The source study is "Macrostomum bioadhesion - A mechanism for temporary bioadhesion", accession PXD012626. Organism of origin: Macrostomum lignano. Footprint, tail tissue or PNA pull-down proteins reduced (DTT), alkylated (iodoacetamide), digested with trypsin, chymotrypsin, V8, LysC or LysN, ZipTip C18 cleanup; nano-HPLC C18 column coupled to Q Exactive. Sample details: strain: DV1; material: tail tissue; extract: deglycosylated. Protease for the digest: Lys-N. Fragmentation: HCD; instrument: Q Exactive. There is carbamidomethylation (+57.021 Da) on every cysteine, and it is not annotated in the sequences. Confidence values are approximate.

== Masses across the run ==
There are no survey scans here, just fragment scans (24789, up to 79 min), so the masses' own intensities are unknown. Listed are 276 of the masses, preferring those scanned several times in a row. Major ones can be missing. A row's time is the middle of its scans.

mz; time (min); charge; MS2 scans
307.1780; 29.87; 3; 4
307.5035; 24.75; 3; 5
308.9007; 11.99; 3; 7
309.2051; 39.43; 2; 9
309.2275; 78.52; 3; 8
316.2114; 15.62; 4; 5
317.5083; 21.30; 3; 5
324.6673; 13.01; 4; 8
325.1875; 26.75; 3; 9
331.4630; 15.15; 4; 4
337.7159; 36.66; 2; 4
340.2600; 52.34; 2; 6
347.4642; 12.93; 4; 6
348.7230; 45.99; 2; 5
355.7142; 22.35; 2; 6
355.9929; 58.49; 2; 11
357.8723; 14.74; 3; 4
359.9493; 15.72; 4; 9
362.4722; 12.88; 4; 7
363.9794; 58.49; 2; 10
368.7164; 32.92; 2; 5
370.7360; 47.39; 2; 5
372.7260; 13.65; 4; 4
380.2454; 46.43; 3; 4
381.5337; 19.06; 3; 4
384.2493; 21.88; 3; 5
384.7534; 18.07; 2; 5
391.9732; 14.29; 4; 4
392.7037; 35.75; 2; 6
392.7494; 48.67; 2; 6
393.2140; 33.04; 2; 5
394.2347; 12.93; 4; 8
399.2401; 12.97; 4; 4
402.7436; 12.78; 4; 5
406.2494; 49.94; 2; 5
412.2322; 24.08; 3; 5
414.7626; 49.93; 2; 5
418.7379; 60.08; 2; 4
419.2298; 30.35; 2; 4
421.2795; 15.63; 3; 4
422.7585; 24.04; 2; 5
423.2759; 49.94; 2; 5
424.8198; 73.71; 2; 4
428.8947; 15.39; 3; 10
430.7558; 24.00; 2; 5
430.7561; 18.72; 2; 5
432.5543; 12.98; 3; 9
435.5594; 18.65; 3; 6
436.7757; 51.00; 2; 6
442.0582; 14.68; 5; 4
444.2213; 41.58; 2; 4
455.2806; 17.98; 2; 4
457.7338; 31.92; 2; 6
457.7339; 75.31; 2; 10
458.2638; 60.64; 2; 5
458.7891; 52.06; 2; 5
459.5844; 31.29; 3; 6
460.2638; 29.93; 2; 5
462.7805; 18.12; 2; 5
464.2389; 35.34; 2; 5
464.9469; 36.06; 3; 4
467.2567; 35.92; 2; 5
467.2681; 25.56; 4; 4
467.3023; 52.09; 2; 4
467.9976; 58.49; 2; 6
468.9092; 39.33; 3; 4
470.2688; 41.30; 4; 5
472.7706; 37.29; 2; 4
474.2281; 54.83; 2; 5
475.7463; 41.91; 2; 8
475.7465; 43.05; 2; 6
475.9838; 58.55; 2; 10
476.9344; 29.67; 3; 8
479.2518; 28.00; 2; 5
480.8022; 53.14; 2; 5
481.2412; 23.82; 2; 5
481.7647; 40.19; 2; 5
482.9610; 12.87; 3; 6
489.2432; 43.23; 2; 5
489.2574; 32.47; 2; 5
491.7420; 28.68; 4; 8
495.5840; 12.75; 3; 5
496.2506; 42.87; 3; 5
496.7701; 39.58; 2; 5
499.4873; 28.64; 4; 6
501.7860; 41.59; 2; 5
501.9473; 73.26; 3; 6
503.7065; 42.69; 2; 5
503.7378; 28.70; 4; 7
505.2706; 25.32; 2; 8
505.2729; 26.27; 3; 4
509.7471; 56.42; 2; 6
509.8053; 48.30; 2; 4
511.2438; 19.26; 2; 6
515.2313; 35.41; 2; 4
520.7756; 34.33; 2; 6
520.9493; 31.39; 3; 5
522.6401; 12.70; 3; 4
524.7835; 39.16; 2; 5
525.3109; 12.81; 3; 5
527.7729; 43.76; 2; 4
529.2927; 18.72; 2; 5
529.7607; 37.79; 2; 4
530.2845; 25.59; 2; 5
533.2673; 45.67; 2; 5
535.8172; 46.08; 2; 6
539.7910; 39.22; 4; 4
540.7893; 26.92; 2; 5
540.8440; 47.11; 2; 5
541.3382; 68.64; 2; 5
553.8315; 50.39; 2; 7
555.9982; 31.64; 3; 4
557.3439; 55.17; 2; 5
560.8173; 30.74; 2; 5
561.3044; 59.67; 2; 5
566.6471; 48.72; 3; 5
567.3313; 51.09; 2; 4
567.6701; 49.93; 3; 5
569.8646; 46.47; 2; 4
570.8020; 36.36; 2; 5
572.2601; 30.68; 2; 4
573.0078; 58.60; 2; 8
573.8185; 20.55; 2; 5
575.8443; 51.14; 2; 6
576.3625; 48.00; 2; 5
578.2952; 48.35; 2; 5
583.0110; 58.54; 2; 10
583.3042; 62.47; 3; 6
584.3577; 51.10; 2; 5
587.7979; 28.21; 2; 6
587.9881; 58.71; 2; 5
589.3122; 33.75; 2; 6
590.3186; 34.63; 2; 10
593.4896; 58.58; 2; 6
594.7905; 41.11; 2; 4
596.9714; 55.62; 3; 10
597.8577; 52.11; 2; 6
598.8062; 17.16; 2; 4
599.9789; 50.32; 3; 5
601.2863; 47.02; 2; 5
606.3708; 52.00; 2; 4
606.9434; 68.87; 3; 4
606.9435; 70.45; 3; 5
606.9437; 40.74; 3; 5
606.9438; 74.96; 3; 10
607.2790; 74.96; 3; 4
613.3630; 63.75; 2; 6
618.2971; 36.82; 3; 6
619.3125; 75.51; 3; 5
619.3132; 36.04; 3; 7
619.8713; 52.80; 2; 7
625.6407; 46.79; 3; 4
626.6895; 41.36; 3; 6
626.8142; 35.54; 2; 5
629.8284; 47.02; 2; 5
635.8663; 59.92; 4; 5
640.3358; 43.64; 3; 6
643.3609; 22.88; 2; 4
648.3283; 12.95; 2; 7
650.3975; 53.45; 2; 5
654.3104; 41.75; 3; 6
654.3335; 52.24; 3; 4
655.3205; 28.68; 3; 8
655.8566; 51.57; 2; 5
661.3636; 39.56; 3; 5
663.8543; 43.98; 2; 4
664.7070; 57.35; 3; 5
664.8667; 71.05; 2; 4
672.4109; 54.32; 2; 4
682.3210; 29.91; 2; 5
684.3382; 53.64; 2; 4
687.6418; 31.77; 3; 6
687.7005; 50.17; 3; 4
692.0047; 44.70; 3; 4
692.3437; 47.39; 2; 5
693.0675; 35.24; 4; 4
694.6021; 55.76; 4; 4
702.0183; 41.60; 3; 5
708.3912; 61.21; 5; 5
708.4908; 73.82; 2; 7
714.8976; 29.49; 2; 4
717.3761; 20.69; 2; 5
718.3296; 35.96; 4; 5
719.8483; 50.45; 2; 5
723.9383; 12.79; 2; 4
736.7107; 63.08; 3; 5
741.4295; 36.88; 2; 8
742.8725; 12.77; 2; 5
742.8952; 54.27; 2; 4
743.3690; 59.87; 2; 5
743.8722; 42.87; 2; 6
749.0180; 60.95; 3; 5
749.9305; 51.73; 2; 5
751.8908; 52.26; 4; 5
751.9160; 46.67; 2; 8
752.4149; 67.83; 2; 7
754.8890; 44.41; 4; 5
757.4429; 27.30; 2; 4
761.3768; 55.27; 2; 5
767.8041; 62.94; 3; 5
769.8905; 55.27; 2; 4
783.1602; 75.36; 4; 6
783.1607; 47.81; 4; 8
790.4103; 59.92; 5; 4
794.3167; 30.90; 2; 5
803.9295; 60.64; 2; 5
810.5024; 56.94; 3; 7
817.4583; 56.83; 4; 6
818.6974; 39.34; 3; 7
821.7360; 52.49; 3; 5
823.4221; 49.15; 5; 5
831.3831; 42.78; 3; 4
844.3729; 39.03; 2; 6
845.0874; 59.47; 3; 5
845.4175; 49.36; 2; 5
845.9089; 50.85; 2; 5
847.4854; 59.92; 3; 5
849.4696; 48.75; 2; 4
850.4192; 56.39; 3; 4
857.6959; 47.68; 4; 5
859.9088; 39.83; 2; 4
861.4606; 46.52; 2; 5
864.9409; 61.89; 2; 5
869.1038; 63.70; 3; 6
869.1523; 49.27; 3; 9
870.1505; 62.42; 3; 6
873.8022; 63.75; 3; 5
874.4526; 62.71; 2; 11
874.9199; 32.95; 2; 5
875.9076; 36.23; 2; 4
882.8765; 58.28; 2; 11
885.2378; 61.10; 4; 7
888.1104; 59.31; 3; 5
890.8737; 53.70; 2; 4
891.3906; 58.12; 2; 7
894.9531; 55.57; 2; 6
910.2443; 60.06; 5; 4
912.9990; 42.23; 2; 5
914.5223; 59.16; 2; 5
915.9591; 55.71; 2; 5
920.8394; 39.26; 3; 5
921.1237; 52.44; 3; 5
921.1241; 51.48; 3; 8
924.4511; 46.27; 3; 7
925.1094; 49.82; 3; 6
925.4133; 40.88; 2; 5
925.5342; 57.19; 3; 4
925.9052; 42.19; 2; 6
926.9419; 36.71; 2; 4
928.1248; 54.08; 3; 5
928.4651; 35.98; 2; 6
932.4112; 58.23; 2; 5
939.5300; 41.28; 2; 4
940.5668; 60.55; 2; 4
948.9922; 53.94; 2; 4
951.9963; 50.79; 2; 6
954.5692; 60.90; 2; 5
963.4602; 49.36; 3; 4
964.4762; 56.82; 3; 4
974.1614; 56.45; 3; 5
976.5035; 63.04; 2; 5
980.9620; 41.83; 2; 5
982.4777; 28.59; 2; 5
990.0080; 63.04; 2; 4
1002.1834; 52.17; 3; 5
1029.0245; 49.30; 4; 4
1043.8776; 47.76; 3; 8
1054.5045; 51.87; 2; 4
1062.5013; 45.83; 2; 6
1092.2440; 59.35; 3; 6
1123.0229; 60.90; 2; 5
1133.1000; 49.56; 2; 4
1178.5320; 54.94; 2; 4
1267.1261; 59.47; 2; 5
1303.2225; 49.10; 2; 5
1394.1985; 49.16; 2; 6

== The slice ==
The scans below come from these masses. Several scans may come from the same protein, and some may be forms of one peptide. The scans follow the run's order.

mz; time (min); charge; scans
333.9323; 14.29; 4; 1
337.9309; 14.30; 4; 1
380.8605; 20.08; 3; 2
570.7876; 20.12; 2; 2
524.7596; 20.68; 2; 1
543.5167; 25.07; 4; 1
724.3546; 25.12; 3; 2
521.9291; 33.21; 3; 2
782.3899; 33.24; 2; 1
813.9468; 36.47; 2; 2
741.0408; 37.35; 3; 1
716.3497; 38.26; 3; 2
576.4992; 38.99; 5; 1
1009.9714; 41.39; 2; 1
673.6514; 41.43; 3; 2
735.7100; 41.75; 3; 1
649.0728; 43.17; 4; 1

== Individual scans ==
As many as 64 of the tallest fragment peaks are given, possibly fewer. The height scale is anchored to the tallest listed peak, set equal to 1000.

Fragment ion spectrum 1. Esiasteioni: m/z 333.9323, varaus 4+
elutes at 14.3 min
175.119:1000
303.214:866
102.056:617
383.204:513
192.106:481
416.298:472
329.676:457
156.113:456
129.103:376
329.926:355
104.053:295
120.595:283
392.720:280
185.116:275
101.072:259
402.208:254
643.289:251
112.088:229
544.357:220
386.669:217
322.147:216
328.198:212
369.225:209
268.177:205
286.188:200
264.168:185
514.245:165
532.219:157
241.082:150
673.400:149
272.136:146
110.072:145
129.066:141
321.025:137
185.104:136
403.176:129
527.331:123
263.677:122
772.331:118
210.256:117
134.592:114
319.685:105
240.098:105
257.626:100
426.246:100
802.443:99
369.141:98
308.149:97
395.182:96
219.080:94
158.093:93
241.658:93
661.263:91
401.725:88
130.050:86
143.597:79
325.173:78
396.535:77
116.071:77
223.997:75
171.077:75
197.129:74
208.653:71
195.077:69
Annotation: 175.119 y1, 303.214 y2, 102.056 imm E, 383.204 b3-NH3, 192.106 b3-NH3^2, 416.298 y3, 329.676 precursor-NH3^4, 329.926 precursor-NH3^4+i, 104.053 imm M, 392.720 y6-H2O^2, 101.072 imm Q, 402.208 y9^3, 643.289 b5-NH3, 112.088 imm R-NH3, 544.357 y4, 386.669 b6-NH3^2, 322.147 b5-NH3^2, 328.198 y5-H2O^2, 268.177 b2-NH3, 286.188 y2-NH3, 264.168 y4-NH3^2, 514.245 b4-NH3, 532.219 int. RDME, 673.400 y5, 272.136 int. RD, 403.176 int. RDM, 527.331 y4-NH3, 772.331 b6-NH3, 134.592 b2-NH3^2, 257.626 b4-NH3^2, 802.443 y6, 395.182 b6^2, 158.093 y1-NH3, 401.725 y6^2, 143.597 y2-NH3^2, 208.653 y3^2
Likeliest peptide: KRDMEEQIKR 99%

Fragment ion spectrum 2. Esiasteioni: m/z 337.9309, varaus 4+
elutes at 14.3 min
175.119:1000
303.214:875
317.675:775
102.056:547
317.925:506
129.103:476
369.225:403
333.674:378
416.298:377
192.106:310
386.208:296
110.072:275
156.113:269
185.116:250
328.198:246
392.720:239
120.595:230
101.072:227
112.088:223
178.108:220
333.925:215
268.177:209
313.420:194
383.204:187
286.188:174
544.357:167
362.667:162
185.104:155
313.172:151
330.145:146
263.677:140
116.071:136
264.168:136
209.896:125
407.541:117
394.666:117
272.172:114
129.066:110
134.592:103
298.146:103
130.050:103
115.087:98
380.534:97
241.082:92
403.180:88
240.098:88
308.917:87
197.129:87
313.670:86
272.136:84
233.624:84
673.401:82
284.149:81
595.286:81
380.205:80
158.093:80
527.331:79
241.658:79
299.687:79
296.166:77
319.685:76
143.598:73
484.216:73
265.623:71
Relative to scan 1, this peptide measures about 15.99 Da heavier. Shared peaks include scan 1's y1, y2, y3, y4 and y5. Moved by the same mass, divided by the ion's charge: scan 1's b6^2 to 403.180, y9^3 to 407.541.
Annotation: 175.119 y1, 303.214 y2, 102.056 imm E, 333.674 precursor-NH3^4, 416.298 y3, 192.106 b3-NH3^2, 328.198 y5-H2O^2, 392.720 y6-H2O^2, 101.072 imm Q, 112.088 imm R-NH3, 333.925 precursor-NH3^4+i, 268.177 b2-NH3, 383.204 b3-NH3, 286.188 y2-NH3, 544.357 y4, 330.145 b5-NH3^2, 264.168 y4-NH3^2, 407.541 y9^3, 394.666 b6-NH3^2, 134.592 b2-NH3^2, 403.180 b6^2, 272.136 int. RD, 673.401 y5, 158.093 y1-NH3, 527.331 y4-NH3, 143.598 y2-NH3^2, 265.623 b4-NH3^2
Likeliest peptide: KRDM(+15.99)EEQIKR 99%

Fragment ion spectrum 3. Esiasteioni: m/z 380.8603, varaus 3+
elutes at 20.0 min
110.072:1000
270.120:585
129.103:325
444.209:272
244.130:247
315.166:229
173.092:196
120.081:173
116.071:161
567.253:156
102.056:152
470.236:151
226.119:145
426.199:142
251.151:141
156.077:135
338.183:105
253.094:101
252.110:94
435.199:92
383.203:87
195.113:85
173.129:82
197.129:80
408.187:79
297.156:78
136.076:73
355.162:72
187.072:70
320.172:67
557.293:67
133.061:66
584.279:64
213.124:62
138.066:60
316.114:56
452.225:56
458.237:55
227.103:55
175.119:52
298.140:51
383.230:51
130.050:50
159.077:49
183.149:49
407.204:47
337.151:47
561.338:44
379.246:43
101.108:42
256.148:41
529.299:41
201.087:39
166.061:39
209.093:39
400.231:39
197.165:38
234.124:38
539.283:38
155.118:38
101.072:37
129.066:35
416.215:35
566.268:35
Annotation: 110.072 imm H, 270.120 y2, 444.209 b4, 244.130 b2, 315.166 b3, 173.092 int. AE-CO, 567.253 y5-NH3, 102.056 imm E, 470.236 y4, 226.119 b2-H2O, 426.199 b4-H2O, 251.151 int. LH, 338.183 int. SLH, 253.094 y2-NH3, 252.110 y2-H2O, 383.203 y3, 297.156 b3-H2O, 187.072 int. DA, 320.172 int. SLH-H2O, 557.293 b5, 133.061 y1, 584.279 y5, 316.114 int. DAE, 452.225 y4-H2O, 227.103 b2-NH3, 298.140 b3-NH3, 159.077 int. DA-CO, 101.108 a1, 529.299 a5, 201.087 int. AE, 539.283 b5-H2O, 416.215 a4, 566.268 y5-H2O
Likeliest peptide: KDAELNSLHN 99%

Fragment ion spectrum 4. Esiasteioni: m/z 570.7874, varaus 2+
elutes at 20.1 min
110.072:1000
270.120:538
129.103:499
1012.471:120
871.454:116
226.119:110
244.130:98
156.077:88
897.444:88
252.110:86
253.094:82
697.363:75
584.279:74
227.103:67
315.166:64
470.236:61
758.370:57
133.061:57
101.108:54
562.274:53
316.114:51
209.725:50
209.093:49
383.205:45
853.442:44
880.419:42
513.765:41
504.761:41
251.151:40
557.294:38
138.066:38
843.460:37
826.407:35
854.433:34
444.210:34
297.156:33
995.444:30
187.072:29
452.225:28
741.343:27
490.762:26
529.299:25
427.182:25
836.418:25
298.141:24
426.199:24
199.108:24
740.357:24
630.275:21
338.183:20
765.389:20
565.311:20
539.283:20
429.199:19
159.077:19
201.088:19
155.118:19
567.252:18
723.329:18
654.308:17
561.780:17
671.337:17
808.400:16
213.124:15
Same neutral mass as scan 3, in a different charge state and at about the same time. The peaks in common include scan 3's b3, b4, b5, y1, y2, y3, y4 and y5.
Annotation: 110.072 imm H, 270.120 y2, 1012.471 y9, 871.454 b8, 226.119 b2-H2O, 244.130 b2, 897.444 y8, 252.110 y2-H2O, 253.094 y2-NH3, 697.363 y6, 584.279 y5, 227.103 b2-NH3, 315.166 b3, 470.236 y4, 758.370 b7, 133.061 y1, 101.108 a1, 562.274 precursor-NH3^2, 316.114 int. DAE, 383.205 y3, 853.442 b8-H2O, 880.419 y8-NH3, 504.761 b9^2, 251.151 int. LH, 557.294 b5, 843.460 a8, 826.407 y7, 854.433 b8-NH3, 444.210 b4, 297.156 b3-H2O, 995.444 y9-NH3, 187.072 int. DA, 452.225 y4-H2O, 741.343 b7-NH3, 529.299 a5, 427.182 b4-NH3, 298.141 b3-NH3, 426.199 b4-H2O, 740.357 b7-H2O, 338.183 int. SLH, 539.283 b5-H2O, 429.199 int. DAEL, 159.077 int. DA-CO, 201.088 int. AE, 567.252 y5-NH3, 654.308 b6-NH3, 561.780 precursor-H2O^2, 671.337 b6, 808.400 y7-H2O
Likeliest peptide: KDAELNSLHN 99%

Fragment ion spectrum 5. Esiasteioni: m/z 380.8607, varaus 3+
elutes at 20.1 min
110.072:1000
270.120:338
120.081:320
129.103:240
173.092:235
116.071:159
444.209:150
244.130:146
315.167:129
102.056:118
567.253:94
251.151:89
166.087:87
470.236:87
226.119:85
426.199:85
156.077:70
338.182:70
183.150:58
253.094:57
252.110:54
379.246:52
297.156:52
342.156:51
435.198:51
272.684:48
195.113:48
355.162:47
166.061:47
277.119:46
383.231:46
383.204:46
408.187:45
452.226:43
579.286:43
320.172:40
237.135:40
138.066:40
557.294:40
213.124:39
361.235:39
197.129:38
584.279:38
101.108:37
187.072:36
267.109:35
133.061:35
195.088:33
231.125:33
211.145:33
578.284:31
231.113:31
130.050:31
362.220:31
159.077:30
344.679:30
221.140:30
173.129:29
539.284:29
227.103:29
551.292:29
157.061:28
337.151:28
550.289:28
The same neutral mass as scan 4, at another charge and at about the same time. Recurring here: that scan's b3, b4, b5, y1, y2, y3, y4 and y5.
Annotation: 110.072 imm H, 270.120 y2, 444.209 b4, 244.130 b2, 315.167 b3, 102.056 imm E, 567.253 y5-NH3, 251.151 int. LH, 470.236 y4, 226.119 b2-H2O, 426.199 b4-H2O, 338.182 int. SLH, 253.094 y2-NH3, 252.110 y2-H2O, 297.156 b3-H2O, 383.204 y3, 452.226 y4-H2O, 320.172 int. SLH-H2O, 557.294 b5, 584.279 y5, 101.108 a1, 187.072 int. DA, 133.061 y1, 159.077 int. DA-CO, 539.284 b5-H2O, 227.103 b2-NH3
Likeliest peptide: KDAELNSLHN 99%

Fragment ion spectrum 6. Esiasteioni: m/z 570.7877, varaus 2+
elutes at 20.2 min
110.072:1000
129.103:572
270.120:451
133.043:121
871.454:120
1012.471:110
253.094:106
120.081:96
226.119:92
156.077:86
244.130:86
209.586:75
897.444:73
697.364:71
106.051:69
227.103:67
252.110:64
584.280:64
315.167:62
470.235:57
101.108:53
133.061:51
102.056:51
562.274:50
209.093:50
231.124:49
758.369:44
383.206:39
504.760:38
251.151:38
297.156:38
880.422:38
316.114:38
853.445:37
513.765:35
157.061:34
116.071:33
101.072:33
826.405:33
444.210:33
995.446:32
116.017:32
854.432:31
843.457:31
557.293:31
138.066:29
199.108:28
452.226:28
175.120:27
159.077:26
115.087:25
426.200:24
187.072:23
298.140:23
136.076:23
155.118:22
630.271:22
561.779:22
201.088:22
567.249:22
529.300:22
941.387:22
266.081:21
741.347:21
Same neutral mass as scan 5, at another charge and at about the same time. Recurring here: scan 5's b3, b4, b5, y1, y2, y3, y4 and y5.
Annotation: 110.072 imm H, 270.120 y2, 871.454 b8, 1012.471 y9, 253.094 y2-NH3, 226.119 b2-H2O, 244.130 b2, 897.444 y8, 697.364 y6, 227.103 b2-NH3, 252.110 y2-H2O, 584.280 y5, 315.167 b3, 470.235 y4, 101.108 a1, 133.061 y1, 102.056 imm E, 562.274 precursor-NH3^2, 758.369 b7, 383.206 y3, 504.760 b9^2, 251.151 int. LH, 297.156 b3-H2O, 880.422 y8-NH3, 316.114 int. DAE, 853.445 b8-H2O, 826.405 y7, 444.210 b4, 995.446 y9-NH3, 854.432 b8-NH3, 843.457 a8, 557.293 b5, 452.226 y4-H2O, 159.077 int. DA-CO, 426.200 b4-H2O, 187.072 int. DA, 298.140 b3-NH3, 561.779 precursor-H2O^2, 201.088 int. AE, 567.249 y5-NH3, 529.300 a5, 741.347 b7-NH3
Likeliest peptide: KDAELNSLHN 99%

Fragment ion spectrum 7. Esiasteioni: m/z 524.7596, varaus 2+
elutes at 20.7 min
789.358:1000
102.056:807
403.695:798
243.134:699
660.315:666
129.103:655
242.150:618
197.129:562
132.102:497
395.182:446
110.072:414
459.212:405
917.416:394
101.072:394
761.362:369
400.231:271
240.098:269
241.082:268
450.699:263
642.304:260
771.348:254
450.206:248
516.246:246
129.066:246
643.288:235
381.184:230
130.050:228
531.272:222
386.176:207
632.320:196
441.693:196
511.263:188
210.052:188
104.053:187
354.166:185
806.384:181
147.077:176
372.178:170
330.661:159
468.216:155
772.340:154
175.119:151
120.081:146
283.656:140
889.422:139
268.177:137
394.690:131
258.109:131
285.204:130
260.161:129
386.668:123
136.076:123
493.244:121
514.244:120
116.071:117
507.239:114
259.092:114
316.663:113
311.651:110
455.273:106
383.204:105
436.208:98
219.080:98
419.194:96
Relative to scan 1, the neutral mass is about 284.20 Da lighter. Recurring here: scan 1's b6^2. Shifted by that mass: scan 1's y3 to 132.102 (y1 here), y4 to 260.161 (y2 here).
Annotation: 789.358 b6, 102.056 imm E, 243.134 y2-NH3, 660.315 b5, 242.150 y2-H2O, 132.102 y1, 395.182 b6^2, 459.212 b7^2, 917.416 b7, 101.072 imm Q, 761.362 a6, 400.231 b3, 240.098 int. EQ-H2O, 241.082 int. EE-H2O, 450.699 b7-NH3^2, 642.304 b5-H2O, 771.348 b6-H2O, 450.206 b7-H2O^2, 516.246 precursor-NH3^2, 643.288 b5-NH3, 531.272 b4, 386.176 b6-H2O^2, 632.320 a5, 104.053 imm M, 372.178 y3-NH3, 330.661 b5^2, 889.422 a7, 268.177 b2-NH3, 258.109 int. EQ, 285.204 b2, 260.161 y2, 386.668 b6-NH3^2, 514.244 b4-NH3, 259.092 int. EE, 383.204 b3-NH3
Likeliest peptide: KRDMEEQI 99%

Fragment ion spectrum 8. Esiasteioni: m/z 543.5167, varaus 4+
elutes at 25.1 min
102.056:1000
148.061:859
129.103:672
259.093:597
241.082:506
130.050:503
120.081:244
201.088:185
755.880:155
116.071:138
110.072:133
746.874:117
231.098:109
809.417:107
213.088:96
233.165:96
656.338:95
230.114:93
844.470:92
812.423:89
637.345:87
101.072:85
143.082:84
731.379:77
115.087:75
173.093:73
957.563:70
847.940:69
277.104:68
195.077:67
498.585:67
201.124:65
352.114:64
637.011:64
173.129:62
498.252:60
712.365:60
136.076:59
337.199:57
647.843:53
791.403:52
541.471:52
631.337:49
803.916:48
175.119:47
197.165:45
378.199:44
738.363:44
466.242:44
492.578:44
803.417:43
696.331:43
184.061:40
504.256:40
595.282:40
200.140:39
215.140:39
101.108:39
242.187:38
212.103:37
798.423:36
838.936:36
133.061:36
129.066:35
Annotation: 102.056 imm E, 148.061 y1, 259.093 y2-H2O, 130.050 y1-H2O, 201.088 int. AE, 755.880 b13^2, 110.072 imm H, 746.874 b13-H2O^2, 231.098 int. ET, 809.417 b7, 213.088 int. ET-H2O, 230.114 int. QT, 812.423 b14^2, 101.072 imm Q, 143.082 int. AA, 115.087 int. AA-CO, 173.093 int. AE-CO, 847.940 b15^2, 277.104 y2, 201.124 int. SL, 173.129 int. SL-CO, 712.365 b12^2, 337.199 b3, 647.843 b11^2, 791.403 b7-H2O, 803.916 b14-NH3^2, 738.363 y13^2, 466.242 b4, 803.417 b14-H2O^2, 696.331 b6, 504.256 b13^3, 595.282 b5, 200.140 b2, 215.140 int. TI, 101.108 a1, 242.187 int. IK, 212.103 int. QT-H2O, 838.936 b15-H2O^2
Likeliest peptide: KAHEETIKQTQESLAAEEE 99%

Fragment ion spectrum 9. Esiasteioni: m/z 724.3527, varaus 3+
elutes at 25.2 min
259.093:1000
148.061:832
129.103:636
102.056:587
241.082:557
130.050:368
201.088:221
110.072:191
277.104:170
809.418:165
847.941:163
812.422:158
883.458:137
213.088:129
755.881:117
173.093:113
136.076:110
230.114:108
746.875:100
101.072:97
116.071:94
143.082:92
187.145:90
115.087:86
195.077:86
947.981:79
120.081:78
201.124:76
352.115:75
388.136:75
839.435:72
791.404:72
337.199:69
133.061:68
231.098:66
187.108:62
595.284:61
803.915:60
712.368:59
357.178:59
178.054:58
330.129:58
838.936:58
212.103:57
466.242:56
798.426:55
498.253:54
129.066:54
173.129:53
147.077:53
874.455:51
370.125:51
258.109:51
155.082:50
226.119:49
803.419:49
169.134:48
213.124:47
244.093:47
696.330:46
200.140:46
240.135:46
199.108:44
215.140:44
Same neutral mass as scan 8, at another charge and at about the same time. Recurring here: that scan's b6, b7, b12^2, b13^2, b14^2, b15^2, y1 and y2.
Annotation: 259.093 y2-H2O, 148.061 y1, 102.056 imm E, 130.050 y1-H2O, 201.088 int. AE, 110.072 imm H, 277.104 y2, 809.418 b7, 847.941 b15^2, 812.422 b14^2, 883.458 b16^2, 213.088 int. ET-H2O, 755.881 b13^2, 173.093 int. AE-CO, 230.114 int. QT, 746.875 b13-H2O^2, 101.072 imm Q, 143.082 int. AA, 187.145 int. TI-CO, 115.087 int. AA-CO, 947.981 b17^2, 201.124 int. SL, 388.136 y3-H2O, 839.435 b15-NH3^2, 791.404 b7-H2O, 337.199 b3, 231.098 int. ET, 595.284 b5, 803.915 b14-NH3^2, 712.368 b12^2, 330.129 int. AEE, 838.936 b15-H2O^2, 212.103 int. QT-H2O, 466.242 b4, 173.129 int. SL-CO, 874.455 b16-H2O^2, 258.109 int. QE, 803.419 b14-H2O^2, 696.330 b6, 200.140 b2, 215.140 int. TI
Likeliest peptide: KAHEETIKQTQESLAAEEE 99%

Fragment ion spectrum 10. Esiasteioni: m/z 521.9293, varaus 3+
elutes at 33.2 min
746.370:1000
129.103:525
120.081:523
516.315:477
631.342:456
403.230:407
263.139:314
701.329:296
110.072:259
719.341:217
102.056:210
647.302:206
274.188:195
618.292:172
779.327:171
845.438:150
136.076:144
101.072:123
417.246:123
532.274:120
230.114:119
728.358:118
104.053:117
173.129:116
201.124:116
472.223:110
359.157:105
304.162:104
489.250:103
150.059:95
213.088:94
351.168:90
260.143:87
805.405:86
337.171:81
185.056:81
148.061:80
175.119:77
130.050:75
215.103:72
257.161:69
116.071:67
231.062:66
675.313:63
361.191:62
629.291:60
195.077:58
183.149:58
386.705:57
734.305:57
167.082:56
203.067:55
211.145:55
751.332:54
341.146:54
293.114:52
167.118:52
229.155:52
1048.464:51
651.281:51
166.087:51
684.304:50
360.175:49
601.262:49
Annotation: 746.370 y6, 516.315 y4, 631.342 y5, 403.230 y3, 701.329 b6-H2O, 719.341 b6, 102.056 imm E, 274.188 y2, 618.292 b5, 845.438 y7, 101.072 imm Q, 230.114 int. TQ, 728.358 y6-H2O, 104.053 imm M, 173.129 int. TV-CO, 201.124 int. TV, 472.223 b4-NH3, 359.157 int. TQE, 489.250 b4, 351.168 b6-H2O^2, 260.143 b2, 215.103 int. VD, 257.161 y2-NH3, 231.062 int. DD, 361.191 b3, 203.067 int. DD-CO, 341.146 int. TQE-H2O, 1048.464 b9, 360.175 b6^2, 601.262 b5-NH3
Likeliest peptide: KMTQETVDDLERV 99%

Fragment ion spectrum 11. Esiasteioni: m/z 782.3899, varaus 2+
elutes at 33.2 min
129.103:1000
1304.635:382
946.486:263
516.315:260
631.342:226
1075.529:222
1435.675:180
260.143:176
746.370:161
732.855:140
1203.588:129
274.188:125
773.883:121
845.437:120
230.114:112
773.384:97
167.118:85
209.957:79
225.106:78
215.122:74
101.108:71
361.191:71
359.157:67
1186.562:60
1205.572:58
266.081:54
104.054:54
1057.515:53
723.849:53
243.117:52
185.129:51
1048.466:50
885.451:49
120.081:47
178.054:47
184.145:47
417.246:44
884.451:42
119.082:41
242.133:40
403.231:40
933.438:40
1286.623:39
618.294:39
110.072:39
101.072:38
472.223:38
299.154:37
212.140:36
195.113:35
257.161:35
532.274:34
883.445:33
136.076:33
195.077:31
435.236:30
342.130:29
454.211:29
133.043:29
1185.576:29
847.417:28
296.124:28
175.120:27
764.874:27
The same neutral mass as scan 10, at another charge and at about the same time. The peaks in common include that scan's b5, b9, y2, y3, y4, y5, y6 and y7.
Annotation: 1304.635 y11, 946.486 y8, 516.315 y4, 631.342 y5, 1075.529 y9, 1435.675 y12, 260.143 b2, 746.370 y6, 1203.588 y10, 274.188 y2, 773.883 precursor-NH3^2, 845.437 y7, 230.114 int. TQ, 773.384 precursor-H2O^2, 101.108 a1, 361.191 b3, 359.157 int. TQE, 1186.562 y10-NH3, 104.054 imm M, 1057.515 y9-H2O, 723.849 b12^2, 243.117 b2-NH3, 1048.466 b9, 242.133 b2-H2O, 403.231 y3, 933.438 b8, 1286.623 y11-H2O, 618.294 b5, 101.072 imm Q, 472.223 b4-NH3, 257.161 y2-NH3, 1185.576 y10-H2O
Likeliest peptide: KMTQETVDDLERV 99%

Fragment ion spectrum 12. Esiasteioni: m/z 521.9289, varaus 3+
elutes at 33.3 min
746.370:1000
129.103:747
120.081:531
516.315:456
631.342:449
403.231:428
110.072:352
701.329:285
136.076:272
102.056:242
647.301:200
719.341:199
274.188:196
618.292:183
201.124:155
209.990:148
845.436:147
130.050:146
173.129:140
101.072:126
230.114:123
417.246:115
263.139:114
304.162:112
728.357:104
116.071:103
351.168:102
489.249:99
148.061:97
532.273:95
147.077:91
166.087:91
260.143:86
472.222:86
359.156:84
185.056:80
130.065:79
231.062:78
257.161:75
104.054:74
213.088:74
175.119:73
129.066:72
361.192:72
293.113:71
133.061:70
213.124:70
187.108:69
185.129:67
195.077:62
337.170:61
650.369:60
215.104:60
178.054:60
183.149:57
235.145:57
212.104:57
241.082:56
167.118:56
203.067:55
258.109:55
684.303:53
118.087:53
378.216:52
The same neutral mass as scan 11, at another charge and at about the same time. Shared peaks include scan 11's b3, b5, y2, y3, y4, y5, y6 and y7.
Annotation: 746.370 y6, 516.315 y4, 631.342 y5, 403.231 y3, 701.329 b6-H2O, 102.056 imm E, 719.341 b6, 274.188 y2, 618.292 b5, 201.124 int. TV, 845.436 y7, 173.129 int. TV-CO, 101.072 imm Q, 230.114 int. TQ, 728.357 y6-H2O, 351.168 b6-H2O^2, 489.249 b4, 260.143 b2, 472.222 b4-NH3, 359.156 int. TQE, 231.062 int. DD, 257.161 y2-NH3, 104.054 imm M, 361.192 b3, 187.108 int. VD-CO, 215.104 int. VD, 212.104 int. TQ-H2O, 203.067 int. DD-CO, 258.109 int. QE, 118.087 y1
Likeliest peptide: KMTQETVDDLERV 99%

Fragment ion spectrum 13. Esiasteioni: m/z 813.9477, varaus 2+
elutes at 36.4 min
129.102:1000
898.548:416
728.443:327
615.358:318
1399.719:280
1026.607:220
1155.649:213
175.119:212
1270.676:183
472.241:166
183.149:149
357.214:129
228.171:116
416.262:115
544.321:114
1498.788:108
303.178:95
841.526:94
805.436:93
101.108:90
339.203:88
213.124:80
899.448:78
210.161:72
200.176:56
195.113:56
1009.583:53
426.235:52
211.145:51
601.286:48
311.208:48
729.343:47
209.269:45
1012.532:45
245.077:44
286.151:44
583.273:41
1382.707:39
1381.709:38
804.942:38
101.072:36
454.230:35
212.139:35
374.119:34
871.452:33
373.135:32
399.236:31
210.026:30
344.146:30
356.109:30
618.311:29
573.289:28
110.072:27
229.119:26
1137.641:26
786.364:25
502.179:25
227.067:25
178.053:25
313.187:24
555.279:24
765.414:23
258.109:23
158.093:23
Annotation: 898.548 y8, 728.443 y6, 615.358 y5, 1399.719 y12, 1026.607 y9, 1155.649 y10, 175.119 y1, 1270.676 y11, 472.241 b4, 357.214 b3, 228.171 b2, 416.262 y3, 544.321 y4, 1498.788 y13, 303.178 y2, 841.526 y7, 805.436 precursor-NH3^2, 101.108 a1, 339.203 b3-H2O, 899.448 b8, 210.161 b2-H2O, 200.176 a2, 1009.583 y9-NH3, 211.145 b2-NH3, 601.286 b5, 729.343 b6, 1012.532 b9, 245.077 int. ED, 286.151 y2-NH3, 583.273 b5-H2O, 1382.707 y12-H2O+i, 1381.709 y12-H2O, 804.942 precursor-H2O^2, 101.072 imm Q, 454.230 b4-H2O, 374.119 int. EDE, 871.452 a8, 373.135 int. DEQ, 399.236 y3-NH3, 344.146 int. VED, 356.109 int. EDE-H2O, 573.289 a5, 229.119 int. VE, 1137.641 y10-H2O, 786.364 b7, 502.179 int. EDEQ, 227.067 int. ED-H2O, 313.187 int. IAQ, 258.109 int. EQ, 158.093 y1-NH3
Likeliest peptide: KVEDEQGIIAQLQR 99%

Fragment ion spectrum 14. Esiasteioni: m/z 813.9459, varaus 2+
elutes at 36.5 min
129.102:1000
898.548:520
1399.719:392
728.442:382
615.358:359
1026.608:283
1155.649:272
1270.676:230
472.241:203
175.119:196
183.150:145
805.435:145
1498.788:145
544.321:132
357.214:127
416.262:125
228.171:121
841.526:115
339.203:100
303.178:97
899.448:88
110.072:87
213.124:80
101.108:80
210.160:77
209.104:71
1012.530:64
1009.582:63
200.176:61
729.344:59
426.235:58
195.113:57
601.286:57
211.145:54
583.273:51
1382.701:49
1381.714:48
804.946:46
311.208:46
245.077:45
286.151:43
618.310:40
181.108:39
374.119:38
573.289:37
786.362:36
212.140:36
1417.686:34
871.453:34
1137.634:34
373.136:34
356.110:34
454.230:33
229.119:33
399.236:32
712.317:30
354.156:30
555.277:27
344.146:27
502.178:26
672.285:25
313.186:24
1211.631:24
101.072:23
The same precursor as scan 13 and at about the same time. Shared peaks include scan 13's y6, y7, y8, y9, y10, y11, y12 and y13.
Annotation: 898.548 y8, 1399.719 y12, 728.442 y6, 615.358 y5, 1026.608 y9, 1155.649 y10, 1270.676 y11, 472.241 b4, 175.119 y1, 805.435 precursor-NH3^2, 1498.788 y13, 544.321 y4, 357.214 b3, 416.262 y3, 228.171 b2, 841.526 y7, 339.203 b3-H2O, 303.178 y2, 899.448 b8, 101.108 a1, 210.160 b2-H2O, 1012.530 b9, 1009.582 y9-NH3, 200.176 a2, 729.344 b6, 601.286 b5, 211.145 b2-NH3, 583.273 b5-H2O, 1382.701 y12-NH3, 1381.714 y12-H2O, 804.946 precursor-H2O^2, 245.077 int. ED, 286.151 y2-NH3, 374.119 int. EDE, 573.289 a5, 786.362 b7, 871.453 a8, 1137.634 y10-H2O, 373.136 int. DEQ, 356.110 int. EDE-H2O, 454.230 b4-H2O, 229.119 int. VE, 399.236 y3-NH3, 712.317 b6-NH3, 344.146 int. VED, 502.178 int. EDEQ, 313.186 int. IAQ, 1211.631 b11, 101.072 imm Q
Likeliest peptide: KVEDEQGIIAQLQR 99%

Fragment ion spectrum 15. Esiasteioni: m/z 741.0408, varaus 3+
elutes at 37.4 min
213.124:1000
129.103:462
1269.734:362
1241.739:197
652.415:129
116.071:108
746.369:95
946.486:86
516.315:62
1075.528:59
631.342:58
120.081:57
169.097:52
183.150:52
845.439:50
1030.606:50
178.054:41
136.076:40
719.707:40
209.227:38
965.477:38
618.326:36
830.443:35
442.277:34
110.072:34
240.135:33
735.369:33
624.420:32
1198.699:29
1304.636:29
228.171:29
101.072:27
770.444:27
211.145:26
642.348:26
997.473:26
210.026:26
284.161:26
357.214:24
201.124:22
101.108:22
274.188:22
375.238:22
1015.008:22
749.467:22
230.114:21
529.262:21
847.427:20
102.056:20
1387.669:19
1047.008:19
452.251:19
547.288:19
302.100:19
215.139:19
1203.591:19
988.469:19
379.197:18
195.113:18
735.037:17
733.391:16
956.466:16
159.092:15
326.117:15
Relative to scan 10, this peptide measures about 657.33 Da heavier. Recurring here: that scan's y2, y4, y5, y6 and y7.
Annotation: 746.369 y6, 946.486 y8, 516.315 y4, 1075.528 y9, 631.342 y5, 845.439 y7, 719.707 precursor-CH4SO^3, 965.477 y17-CH4SO^2, 735.369 precursor-NH3^3, 1304.636 y11, 228.171 b2, 101.072 imm Q, 770.444 b7, 211.145 b2-NH3, 642.348 b6, 997.473 y17^2, 357.214 b3, 101.108 a1, 274.188 y2, 1015.008 y18-CH4SO^2, 529.262 b5, 102.056 imm E, 1387.669 y12-CH4SO, 1047.008 y18^2, 1203.591 y10, 988.469 y17-H2O^2, 735.037 precursor-H2O^3
Likeliest peptide: KVEGDLKM(+15.99)TQETVDDLERV 99%

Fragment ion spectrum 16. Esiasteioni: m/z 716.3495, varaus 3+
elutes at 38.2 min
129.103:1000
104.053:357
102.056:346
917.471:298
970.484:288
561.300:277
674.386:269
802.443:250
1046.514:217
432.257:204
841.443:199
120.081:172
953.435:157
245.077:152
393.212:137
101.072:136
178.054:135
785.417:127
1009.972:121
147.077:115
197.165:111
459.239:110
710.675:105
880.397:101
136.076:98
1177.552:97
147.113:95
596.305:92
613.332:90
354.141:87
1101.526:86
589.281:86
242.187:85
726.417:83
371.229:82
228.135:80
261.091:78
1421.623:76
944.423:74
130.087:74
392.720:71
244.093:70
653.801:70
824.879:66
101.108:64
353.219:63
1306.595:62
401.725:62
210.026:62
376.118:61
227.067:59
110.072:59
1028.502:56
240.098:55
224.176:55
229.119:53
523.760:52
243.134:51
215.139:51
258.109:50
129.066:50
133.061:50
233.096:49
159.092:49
Annotation: 129.103 y1-H2O, 104.053 imm M, 102.056 imm E, 917.471 y7, 970.484 b8, 561.300 y4, 674.386 y5, 802.443 y6, 1046.514 y8, 432.257 y3, 841.443 b7, 953.435 y15^2, 245.077 int. DE, 393.212 y6-NH3^2, 101.072 imm Q, 785.417 y6-NH3, 1009.972 y16^2, 459.239 y7^2, 710.675 precursor-NH3^3, 880.397 y14-NH3^2, 1177.552 y9, 147.113 y1, 596.305 b5-NH3, 613.332 b5, 1101.526 b9, 589.281 y9^2, 242.187 b2, 726.417 b6, 371.229 b3, 228.135 int. NL, 261.091 int. EM, 1421.623 y11, 944.423 y15-H2O^2, 130.087 y1-NH3, 392.720 y6-H2O^2, 244.093 int. DQ, 653.801 y10^2, 824.879 y13^2, 101.108 a1, 353.219 b3-H2O, 1306.595 y10, 401.725 y6^2, 376.118 int. DEM, 227.067 int. DE-H2O, 1028.502 y8-H2O, 240.098 int. EQ-H2O, 224.176 b2-H2O, 229.119 int. LD, 523.760 y8^2, 243.134 int. LE, 215.139 int. LE-CO, 258.109 int. EQ, 233.096 int. EM-CO
Likeliest peptide: KLEQNLDEMEDQLEREK 99%

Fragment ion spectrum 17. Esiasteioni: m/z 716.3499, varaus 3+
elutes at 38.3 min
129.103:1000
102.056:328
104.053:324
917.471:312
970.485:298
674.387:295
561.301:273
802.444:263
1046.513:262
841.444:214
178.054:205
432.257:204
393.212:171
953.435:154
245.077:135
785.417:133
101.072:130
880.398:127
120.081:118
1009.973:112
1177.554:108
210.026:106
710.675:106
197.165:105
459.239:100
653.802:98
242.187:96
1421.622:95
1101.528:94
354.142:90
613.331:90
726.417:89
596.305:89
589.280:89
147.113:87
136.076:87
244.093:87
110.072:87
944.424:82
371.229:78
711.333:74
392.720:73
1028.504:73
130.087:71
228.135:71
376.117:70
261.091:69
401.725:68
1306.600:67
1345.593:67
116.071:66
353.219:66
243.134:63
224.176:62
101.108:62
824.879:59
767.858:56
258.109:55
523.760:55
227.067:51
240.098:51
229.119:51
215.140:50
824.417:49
Same precursor as scan 16 and at about the same time. The peaks in common include scan 16's y9, y9^2, y10, y10^2, y11, y13^2, y15^2 and y16^2.
Annotation: 129.103 y1-H2O, 102.056 imm E, 104.053 imm M, 917.471 y7, 970.485 b8, 674.387 y5, 561.301 y4, 802.444 y6, 1046.513 y8, 841.444 b7, 432.257 y3, 393.212 y6-NH3^2, 953.435 y15^2, 245.077 int. DE, 785.417 y6-NH3, 101.072 imm Q, 880.398 y14-NH3^2, 1009.973 y16^2, 1177.554 y9, 710.675 precursor-NH3^3, 459.239 y7^2, 653.802 y10^2, 242.187 b2, 1421.622 y11, 1101.528 b9, 613.331 b5, 726.417 b6, 596.305 b5-NH3, 589.280 y9^2, 147.113 y1, 244.093 int. DQ, 944.424 y15-H2O^2, 371.229 b3, 392.720 y6-H2O^2, 1028.504 y8-H2O, 130.087 y1-NH3, 228.135 int. NL, 376.117 int. DEM, 261.091 int. EM, 401.725 y6^2, 1306.600 y10, 1345.593 b11, 353.219 b3-H2O, 243.134 int. LE, 224.176 b2-H2O, 101.108 a1, 824.879 y13^2, 767.858 y12^2, 258.109 int. EQ, 523.760 y8^2, 227.067 int. DE-H2O, 240.098 int. EQ-H2O, 229.119 int. LD, 215.140 int. LE-CO, 824.417 b7-NH3
Likeliest peptide: KLEQNLDEMEDQLEREK 99%

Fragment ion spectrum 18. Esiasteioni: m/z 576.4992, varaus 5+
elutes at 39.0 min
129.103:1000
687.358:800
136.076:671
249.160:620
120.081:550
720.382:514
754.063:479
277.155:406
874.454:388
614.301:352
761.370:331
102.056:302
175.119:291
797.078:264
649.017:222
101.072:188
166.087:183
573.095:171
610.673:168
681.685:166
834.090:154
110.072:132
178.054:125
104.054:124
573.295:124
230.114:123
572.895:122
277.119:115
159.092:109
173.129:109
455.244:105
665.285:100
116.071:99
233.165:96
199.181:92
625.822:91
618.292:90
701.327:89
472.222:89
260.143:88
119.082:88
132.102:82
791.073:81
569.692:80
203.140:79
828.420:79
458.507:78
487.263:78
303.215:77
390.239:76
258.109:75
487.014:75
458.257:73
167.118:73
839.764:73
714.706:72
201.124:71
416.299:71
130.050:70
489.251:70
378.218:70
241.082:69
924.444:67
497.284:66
Annotation: 687.358 y16^3, 720.382 y17^3, 754.063 y18^3, 102.056 imm E, 175.119 y1, 797.078 y19^3, 649.017 y15^3, 101.072 imm Q, 573.095 precursor-NH3^5+i, 610.673 y14^3, 104.054 imm M, 573.295 precursor-NH3^5+2i, 572.895 precursor-NH3^5, 618.292 b5, 701.327 b6-H2O, 472.222 b4-NH3, 260.143 b2, 828.420 b14-H2O^2, 303.215 y2, 839.764 y20^3, 416.299 y3, 489.251 b4
Likeliest peptide: KMTQETVDDLERVKRDMEEQIKR picked at isotope +1 99%

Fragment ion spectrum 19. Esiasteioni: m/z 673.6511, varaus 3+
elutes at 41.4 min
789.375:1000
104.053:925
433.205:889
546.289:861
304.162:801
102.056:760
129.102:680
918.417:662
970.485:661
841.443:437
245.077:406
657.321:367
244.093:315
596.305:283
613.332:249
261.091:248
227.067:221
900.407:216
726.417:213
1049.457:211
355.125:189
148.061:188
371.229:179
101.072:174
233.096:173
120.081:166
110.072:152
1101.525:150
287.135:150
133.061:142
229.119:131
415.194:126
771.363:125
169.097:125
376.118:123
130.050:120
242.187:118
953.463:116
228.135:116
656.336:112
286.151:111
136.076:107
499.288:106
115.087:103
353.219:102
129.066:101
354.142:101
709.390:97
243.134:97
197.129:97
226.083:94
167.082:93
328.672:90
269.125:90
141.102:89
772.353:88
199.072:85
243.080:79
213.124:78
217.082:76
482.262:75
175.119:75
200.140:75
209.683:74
Relative to scan 16, the neutral mass is about 128.10 Da lighter. Recurring here: that scan's b2, b3, b5, b6, b7, b8 and b9. Moved by the same mass: scan 16's y3 to 304.162 (y2 here), y4 to 433.205 (y3 here), y5 to 546.289 (y4 here), y7 to 789.375 (y6 here), y8 to 918.417 (y7 here).
Annotation: 789.375 y6, 104.053 imm M, 433.205 y3, 546.289 y4, 304.162 y2, 102.056 imm E, 918.417 y7, 970.485 b8, 841.443 b7, 245.077 int. DE, 657.321 y5-NH3, 244.093 int. DQ, 596.305 b5-NH3, 613.332 b5, 261.091 int. EM, 227.067 int. DE-H2O, 900.407 y7-H2O, 726.417 b6, 1049.457 y8, 148.061 y1, 371.229 b3, 101.072 imm Q, 233.096 int. EM-CO, 1101.525 b9, 287.135 y2-NH3, 229.119 int. LD, 415.194 y3-H2O, 771.363 y6-H2O, 376.118 int. DEM, 130.050 y1-H2O, 242.187 b2, 953.463 b8-NH3, 228.135 int. NL, 656.336 y5-H2O, 286.151 y2-H2O, 499.288 b4, 353.219 b3-H2O, 709.390 b6-NH3, 243.134 int. LE, 328.672 y5-H2O^2, 772.353 y6-NH3, 243.080 int. EM-H2O, 217.082 int. DE-CO, 482.262 b4-NH3, 200.140 int. NL-CO
Likeliest peptide: KLEQNLDEMEDQLERE 99%

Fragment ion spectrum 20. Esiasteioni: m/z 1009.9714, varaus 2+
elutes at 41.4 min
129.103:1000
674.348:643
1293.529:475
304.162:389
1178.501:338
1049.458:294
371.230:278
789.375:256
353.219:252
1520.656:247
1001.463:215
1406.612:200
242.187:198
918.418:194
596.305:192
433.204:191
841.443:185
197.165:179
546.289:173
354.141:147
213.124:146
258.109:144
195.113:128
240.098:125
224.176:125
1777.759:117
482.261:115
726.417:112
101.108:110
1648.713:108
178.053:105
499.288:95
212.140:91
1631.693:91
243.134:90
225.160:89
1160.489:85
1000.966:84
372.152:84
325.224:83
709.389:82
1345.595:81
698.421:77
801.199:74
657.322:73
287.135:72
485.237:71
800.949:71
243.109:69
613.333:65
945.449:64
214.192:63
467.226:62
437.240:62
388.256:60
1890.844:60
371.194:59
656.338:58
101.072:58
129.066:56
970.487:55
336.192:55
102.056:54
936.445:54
Same neutral mass as scan 19, at another charge and at about the same time. Recurring here: scan 19's b7, b8, y2, y3, y4, y6, y7 and y8.
Annotation: 674.348 y5, 1293.529 y10, 304.162 y2, 1178.501 y9, 1049.458 y8, 371.230 b3, 789.375 y6, 353.219 b3-H2O, 1520.656 y12, 1001.463 precursor-NH3^2, 1406.612 y11, 242.187 b2, 918.418 y7, 596.305 b5-NH3, 433.204 y3, 841.443 b7, 546.289 y4, 354.141 int. EQN-H2O, 258.109 int. EQ, 240.098 int. EQ-H2O, 224.176 b2-H2O, 1777.759 y14, 482.261 b4-NH3, 726.417 b6, 101.108 a1, 1648.713 y13, 499.288 b4, 1631.693 y13-NH3, 243.134 int. LE, 225.160 b2-NH3, 1160.489 y9-H2O, 1000.966 precursor-H2O^2, 372.152 int. EQN, 709.389 b6-NH3, 1345.595 b11, 698.421 a6, 657.322 y5-NH3, 287.135 y2-NH3, 485.237 int. LEQN, 243.109 int. QN, 613.333 b5, 214.192 a2, 1890.844 y15, 371.194 int. LEQ, 656.338 y5-H2O, 101.072 imm Q, 970.487 b8, 102.056 imm E, 936.445 b15^2
Likeliest peptide: KLEQNLDEMEDQLERE 99%

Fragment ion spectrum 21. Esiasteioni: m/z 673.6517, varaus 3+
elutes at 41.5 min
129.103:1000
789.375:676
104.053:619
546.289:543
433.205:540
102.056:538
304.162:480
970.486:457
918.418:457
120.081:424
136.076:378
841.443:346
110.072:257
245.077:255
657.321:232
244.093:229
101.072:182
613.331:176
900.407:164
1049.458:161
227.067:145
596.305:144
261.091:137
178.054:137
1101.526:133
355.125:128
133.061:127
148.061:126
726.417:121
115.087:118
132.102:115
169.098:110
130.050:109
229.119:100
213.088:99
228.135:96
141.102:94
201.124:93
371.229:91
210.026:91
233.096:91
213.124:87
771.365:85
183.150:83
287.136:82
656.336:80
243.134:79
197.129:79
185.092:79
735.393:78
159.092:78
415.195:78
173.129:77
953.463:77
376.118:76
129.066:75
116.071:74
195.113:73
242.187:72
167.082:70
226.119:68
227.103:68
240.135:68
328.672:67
Same precursor as scan 19 and at about the same time. Shared peaks include scan 19's b9, y1, y2, y3, y4, y6, y7 and y8.
Annotation: 789.375 y6, 104.053 imm M, 546.289 y4, 433.205 y3, 102.056 imm E, 304.162 y2, 970.486 b8, 918.418 y7, 841.443 b7, 245.077 int. DE, 657.321 y5-NH3, 244.093 int. DQ, 101.072 imm Q, 613.331 b5, 900.407 y7-H2O, 1049.458 y8, 227.067 int. DE-H2O, 596.305 b5-NH3, 261.091 int. EM, 1101.526 b9, 148.061 y1, 726.417 b6, 130.050 y1-H2O, 229.119 int. LD, 228.135 int. NL, 201.124 int. LD-CO, 371.229 b3, 233.096 int. EM-CO, 771.365 y6-H2O, 287.136 y2-NH3, 656.336 y5-H2O, 243.134 int. LE, 415.195 y3-H2O, 953.463 b8-NH3, 376.118 int. DEM, 242.187 b2, 328.672 y5-H2O^2
Likeliest peptide: KLEQNLDEMEDQLERE 99%

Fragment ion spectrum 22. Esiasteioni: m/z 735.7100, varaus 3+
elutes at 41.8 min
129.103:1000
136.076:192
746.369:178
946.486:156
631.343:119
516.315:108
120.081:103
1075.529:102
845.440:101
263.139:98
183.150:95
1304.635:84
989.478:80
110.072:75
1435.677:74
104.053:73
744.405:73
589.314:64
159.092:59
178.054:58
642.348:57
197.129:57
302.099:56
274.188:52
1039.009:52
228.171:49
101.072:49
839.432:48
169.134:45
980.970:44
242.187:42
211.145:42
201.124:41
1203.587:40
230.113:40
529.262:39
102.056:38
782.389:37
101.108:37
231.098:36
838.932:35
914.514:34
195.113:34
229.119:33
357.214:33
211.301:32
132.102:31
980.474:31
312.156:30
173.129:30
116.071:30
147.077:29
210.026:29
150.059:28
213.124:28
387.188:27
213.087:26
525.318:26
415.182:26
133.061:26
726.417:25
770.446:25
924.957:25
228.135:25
Against scan 15, the neutral mass is about 15.99 Da lighter. The peaks in common include scan 15's y4, y5, y6, y7, y8, y9, y10 and y11. Moved by the same mass, divided by the ion's charge: that scan's y17^2 to 989.478, y18^2 to 1039.009.
Annotation: 746.369 y6, 946.486 y8, 631.343 y5, 516.315 y4, 1075.529 y9, 845.440 y7, 1304.635 y11, 989.478 y17^2, 1435.677 y12, 104.053 imm M, 642.348 b6, 302.099 int. EGD, 274.188 y2, 1039.009 y18^2, 228.171 b2, 101.072 imm Q, 839.432 y14^2+i, 980.970 y17-NH3^2, 211.145 b2-NH3, 1203.587 y10, 529.262 b5, 102.056 imm E, 782.389 y13^2, 101.108 a1, 838.932 y14^2, 357.214 b3, 980.474 y17-H2O^2, 415.182 int. EGDL, 770.446 b7, 924.957 y16^2
Likeliest peptide: KVEGDLKMTQETVDDLERV 99%

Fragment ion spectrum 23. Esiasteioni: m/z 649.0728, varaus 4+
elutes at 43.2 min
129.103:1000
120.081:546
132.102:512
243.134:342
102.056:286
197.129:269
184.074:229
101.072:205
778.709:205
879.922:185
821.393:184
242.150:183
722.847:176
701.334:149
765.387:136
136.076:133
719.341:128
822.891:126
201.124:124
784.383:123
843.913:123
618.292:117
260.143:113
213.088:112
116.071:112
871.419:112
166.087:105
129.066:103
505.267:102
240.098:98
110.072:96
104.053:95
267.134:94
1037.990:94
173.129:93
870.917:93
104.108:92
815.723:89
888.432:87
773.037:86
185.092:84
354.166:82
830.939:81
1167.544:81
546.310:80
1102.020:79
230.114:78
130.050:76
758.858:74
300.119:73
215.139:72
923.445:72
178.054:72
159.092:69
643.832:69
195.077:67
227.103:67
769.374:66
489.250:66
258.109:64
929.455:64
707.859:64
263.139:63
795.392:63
Against scan 10, this peptide measures about 1029.50 Da heavier. The peaks in common include that scan's b2, b4, b5 and b6.
Annotation: 132.102 y1, 243.134 y2-NH3, 102.056 imm E, 101.072 imm Q, 778.709 b19^3, 879.922 y14-NH3^2, 821.393 b20^3, 242.150 y2-H2O, 701.334 b6-H2O, 719.341 b6, 618.292 b5, 260.143 b2, 104.053 imm M, 888.432 y14^2, 643.832 y10-NH3^2, 489.250 b4, 929.455 y15-NH3^2, 707.859 y11-H2O^2
Likeliest peptide: KMTQETVDDLERVKRDMEEQI 90%

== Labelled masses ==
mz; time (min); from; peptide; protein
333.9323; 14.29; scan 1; KRDMEEQIKR; Paramyosin (A0A1I8JI03)
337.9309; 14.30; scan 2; KRDM(+15.99)EEQIKR; Paramyosin (A0A1I8JI03)
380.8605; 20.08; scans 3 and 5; KDAELNSLHN; Paramyosin (A0A1I8JI03)
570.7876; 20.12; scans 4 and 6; KDAELNSLHN; Paramyosin (A0A1I8JI03)
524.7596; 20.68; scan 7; KRDMEEQI; Paramyosin (A0A1I8JI03)
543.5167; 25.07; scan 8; KAHEETIKQTQESLAAEEE; Paramyosin (A0A1I8JI03)
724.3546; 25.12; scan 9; KAHEETIKQTQESLAAEEE; Paramyosin (A0A1I8JI03)
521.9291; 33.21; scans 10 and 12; KMTQETVDDLERV; Paramyosin (A0A1I8JI03)
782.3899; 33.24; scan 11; KMTQETVDDLERV; Paramyosin (A0A1I8JI03)
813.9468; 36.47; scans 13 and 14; KVEDEQGIIAQLQR; Paramyosin (A0A1I8JI03)
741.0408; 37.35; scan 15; KVEGDLKM(+15.99)TQETVDDLERV; Paramyosin (A0A1I8JI03)
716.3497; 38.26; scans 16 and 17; KLEQNLDEMEDQLEREK; Paramyosin (A0A1I8JI03)
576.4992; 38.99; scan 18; KMTQETVDDLERVKRDMEEQIKR picked at isotope +1; Paramyosin (A0A1I8JI03)
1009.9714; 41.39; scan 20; KLEQNLDEMEDQLERE; Paramyosin (A0A1I8JI03)
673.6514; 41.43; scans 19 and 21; KLEQNLDEMEDQLERE; Paramyosin (A0A1I8JI03)
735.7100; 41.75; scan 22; KVEGDLKMTQETVDDLERV; Paramyosin (A0A1I8JI03)
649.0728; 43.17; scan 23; KMTQETVDDLERVKRDMEEQI; Paramyosin (A0A1I8JI03)

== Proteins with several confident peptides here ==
- Scans 1, 2, 3, 4, 5, 6, 7, 8, 9, 10, 11, 12, 13, 14, 15, 16, 17, 18, 19, 20, 21, 22 and 23: 11 peptides of Paramyosin (A0A1I8JI03). These scans cover residues 1023-1041, 1052-1068 and 1080-1132 of its 1988 residues.